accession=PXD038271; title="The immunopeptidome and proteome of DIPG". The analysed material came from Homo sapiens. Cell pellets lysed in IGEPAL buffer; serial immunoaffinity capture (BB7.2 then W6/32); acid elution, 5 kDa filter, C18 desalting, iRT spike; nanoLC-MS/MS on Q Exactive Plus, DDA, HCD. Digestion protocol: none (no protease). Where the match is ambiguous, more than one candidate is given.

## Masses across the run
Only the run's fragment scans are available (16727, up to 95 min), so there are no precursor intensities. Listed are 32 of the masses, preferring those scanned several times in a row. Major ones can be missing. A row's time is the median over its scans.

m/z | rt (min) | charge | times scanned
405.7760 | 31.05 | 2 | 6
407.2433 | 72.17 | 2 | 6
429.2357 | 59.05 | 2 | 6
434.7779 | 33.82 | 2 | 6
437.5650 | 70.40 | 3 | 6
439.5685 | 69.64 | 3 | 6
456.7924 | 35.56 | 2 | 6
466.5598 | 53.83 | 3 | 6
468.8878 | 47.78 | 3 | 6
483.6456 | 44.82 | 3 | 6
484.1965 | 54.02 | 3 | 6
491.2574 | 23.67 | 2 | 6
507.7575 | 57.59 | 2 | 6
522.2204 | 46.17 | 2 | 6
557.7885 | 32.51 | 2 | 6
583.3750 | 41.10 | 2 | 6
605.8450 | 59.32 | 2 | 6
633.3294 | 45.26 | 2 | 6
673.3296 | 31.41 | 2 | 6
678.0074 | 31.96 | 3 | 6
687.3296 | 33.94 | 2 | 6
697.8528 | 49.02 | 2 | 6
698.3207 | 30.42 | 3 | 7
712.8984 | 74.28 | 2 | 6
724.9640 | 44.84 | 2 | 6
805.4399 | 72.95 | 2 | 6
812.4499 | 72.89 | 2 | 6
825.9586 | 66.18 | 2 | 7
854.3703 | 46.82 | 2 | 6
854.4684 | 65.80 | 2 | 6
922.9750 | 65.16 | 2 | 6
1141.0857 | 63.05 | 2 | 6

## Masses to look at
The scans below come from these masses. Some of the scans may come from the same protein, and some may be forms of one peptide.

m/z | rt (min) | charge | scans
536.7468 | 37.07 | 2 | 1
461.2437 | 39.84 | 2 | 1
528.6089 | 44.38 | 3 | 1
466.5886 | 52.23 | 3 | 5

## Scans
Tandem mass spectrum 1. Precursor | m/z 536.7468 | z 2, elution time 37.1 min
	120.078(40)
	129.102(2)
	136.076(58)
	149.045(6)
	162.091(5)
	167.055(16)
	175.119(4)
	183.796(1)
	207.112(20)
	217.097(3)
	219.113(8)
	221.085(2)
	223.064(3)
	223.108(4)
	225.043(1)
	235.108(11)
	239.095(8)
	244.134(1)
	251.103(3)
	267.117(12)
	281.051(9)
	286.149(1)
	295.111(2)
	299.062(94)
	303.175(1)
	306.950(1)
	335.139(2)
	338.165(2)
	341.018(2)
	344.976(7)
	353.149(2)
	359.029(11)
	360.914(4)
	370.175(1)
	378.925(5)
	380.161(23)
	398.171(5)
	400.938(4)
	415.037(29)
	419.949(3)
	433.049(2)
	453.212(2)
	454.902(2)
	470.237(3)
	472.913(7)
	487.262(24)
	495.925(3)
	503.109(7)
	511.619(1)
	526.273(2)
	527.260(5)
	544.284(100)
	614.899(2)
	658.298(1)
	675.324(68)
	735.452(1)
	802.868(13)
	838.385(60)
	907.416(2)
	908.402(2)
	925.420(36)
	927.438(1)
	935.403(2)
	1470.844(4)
Sequence: FSYMGPSQR
Est. probability: 99%
Marked peaks: [(120.08, "imm F"), (136.08, "imm Y"), (175.12, "y1"), (207.11, "a2"), (217.10, "b2-H2O"), (223.11, "int(SY-CO)"), (235.11, "b2"), (244.13, "y4++"), (251.10, "int(SY)"), (267.12, "int(YM-CO)"), (286.15, "y2-NH3"), (295.11, "int(YM)"), (303.18, "y2"), (338.17, "y6++"), (370.18, "a3"), (380.16, "b3-H2O"), (398.17, "b3"), (470.24, "y4-NH3"), (487.26, "y4"), (526.27, "y5-H2O"), (527.26, "y5-NH3"), (544.28, "y5"), (658.30, "y6-NH3"), (675.32, "y6"), (838.39, "y7"), (907.42, "y8-H2O"), (925.42, "y8")]

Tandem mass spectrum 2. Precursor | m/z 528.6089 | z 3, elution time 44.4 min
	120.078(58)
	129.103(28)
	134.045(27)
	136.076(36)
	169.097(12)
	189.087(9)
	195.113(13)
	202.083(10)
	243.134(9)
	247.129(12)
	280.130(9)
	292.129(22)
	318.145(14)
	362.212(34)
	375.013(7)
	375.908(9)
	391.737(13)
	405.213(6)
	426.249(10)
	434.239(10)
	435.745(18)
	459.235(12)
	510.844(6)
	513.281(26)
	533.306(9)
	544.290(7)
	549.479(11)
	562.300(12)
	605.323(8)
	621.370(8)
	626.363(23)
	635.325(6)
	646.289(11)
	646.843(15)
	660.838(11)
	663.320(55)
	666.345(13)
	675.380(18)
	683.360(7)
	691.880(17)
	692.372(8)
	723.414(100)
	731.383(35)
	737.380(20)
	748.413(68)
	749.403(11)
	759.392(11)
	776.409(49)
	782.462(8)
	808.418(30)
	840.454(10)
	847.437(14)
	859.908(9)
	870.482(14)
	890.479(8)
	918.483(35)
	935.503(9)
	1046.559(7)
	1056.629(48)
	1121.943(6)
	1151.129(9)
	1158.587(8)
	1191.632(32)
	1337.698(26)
Sequence: SNTRFGIAAKYQID
Est. probability: 99%
Marked peaks: [(134.05, "y1"), (136.08, "imm Y"), (202.08, "b2"), (247.13, "y2"), (405.21, "int(YQI)"), (434.24, "int(AAKY)"), (459.24, "b4"), (533.31, "int(KYQI)"), (605.32, "b11++"), (635.33, "a6"), (646.29, "b6-NH3"), (660.84, "b12-NH3++"), (663.32, "b6"), (666.35, "y5"), (683.36, "y12-NH3++"), (691.88, "y12++"), (737.38, "y6"), (748.41, "a7"), (759.39, "b7-NH3"), (776.41, "b7"), (808.42, "y7"), (847.44, "b8"), (890.48, "a9"), (918.48, "b9"), (1046.56, "b10"), (1191.63, "b11-H2O"), (1337.70, "b12")]

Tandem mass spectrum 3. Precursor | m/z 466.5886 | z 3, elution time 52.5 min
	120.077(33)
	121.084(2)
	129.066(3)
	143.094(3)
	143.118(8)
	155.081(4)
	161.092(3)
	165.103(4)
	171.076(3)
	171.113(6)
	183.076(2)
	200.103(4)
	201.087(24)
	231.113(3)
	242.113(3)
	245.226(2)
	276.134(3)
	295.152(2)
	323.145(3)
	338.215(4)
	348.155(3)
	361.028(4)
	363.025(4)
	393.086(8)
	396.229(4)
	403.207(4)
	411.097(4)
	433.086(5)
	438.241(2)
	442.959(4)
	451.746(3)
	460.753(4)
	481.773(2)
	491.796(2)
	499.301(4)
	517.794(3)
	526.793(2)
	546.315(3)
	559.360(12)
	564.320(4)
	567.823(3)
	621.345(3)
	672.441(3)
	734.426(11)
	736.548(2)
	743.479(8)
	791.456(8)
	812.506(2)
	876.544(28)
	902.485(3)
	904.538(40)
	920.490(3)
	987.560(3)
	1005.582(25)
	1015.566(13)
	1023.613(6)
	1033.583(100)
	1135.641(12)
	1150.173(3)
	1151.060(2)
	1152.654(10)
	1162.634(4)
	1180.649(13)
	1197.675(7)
Sequence: AGGHKLGLGLEFQA
Est. probability: 99%
Marked peaks: [(129.07, "b2"), (143.12, "int(LG-CO)"), (171.11, "int(LG)"), (200.10, "y2-H2O"), (201.09, "y2-NH3"), (276.13, "int(FQ)"), (295.15, "a4"), (323.15, "b4"), (348.16, "y3-NH3"), (396.23, "b9++"), (546.32, "b6-H2O"), (564.32, "b6"), (621.35, "b7"), (734.43, "b8"), (791.46, "b9"), (876.54, "a10"), (904.54, "b10"), (1005.58, "a11"), (1015.57, "b11-H2O"), (1033.58, "b11"), (1152.65, "a12"), (1162.63, "b12-H2O"), (1180.65, "b12")]

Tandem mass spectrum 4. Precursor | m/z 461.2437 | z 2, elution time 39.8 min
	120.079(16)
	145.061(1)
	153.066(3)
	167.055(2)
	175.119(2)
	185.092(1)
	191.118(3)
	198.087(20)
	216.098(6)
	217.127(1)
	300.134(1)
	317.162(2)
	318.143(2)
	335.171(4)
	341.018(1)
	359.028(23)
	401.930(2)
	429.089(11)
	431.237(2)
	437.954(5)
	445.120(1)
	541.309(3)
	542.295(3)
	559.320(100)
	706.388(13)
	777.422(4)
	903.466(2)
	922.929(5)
Sequence: GSAFPSISR
Est. probability: 99%
Marked peaks: [(120.08, "imm F"), (145.06, "b2"), (175.12, "y1"), (185.09, "int(PS)"), (198.09, "b3-H2O"), (216.10, "b3"), (541.31, "y5-H2O"), (542.30, "y5-NH3"), (559.32, "y5"), (706.39, "y6"), (777.42, "y7")]

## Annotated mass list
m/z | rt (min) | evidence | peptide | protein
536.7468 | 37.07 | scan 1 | FSYMGPSQR | SOX10
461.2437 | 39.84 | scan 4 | GSAFPSISR | SOX10
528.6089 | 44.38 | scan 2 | SNTRFGIAAKYQID | VDAC1
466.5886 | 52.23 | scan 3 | AGGHKLGLGLEFQA | VDAC1

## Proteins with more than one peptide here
- Scans 1 and 4: 2 peptides of Transcription factor SOX-10 (SOX10, P56693). These scans cover residues 389-397 and 425-433 of its 466 residues.
- Scans 2 and 3: 2 peptides of Non-selective voltage-gated ion channel VDAC1 (VDAC1, P21796). These scans cover residues 215-228 and 270-283 of its 283 residues.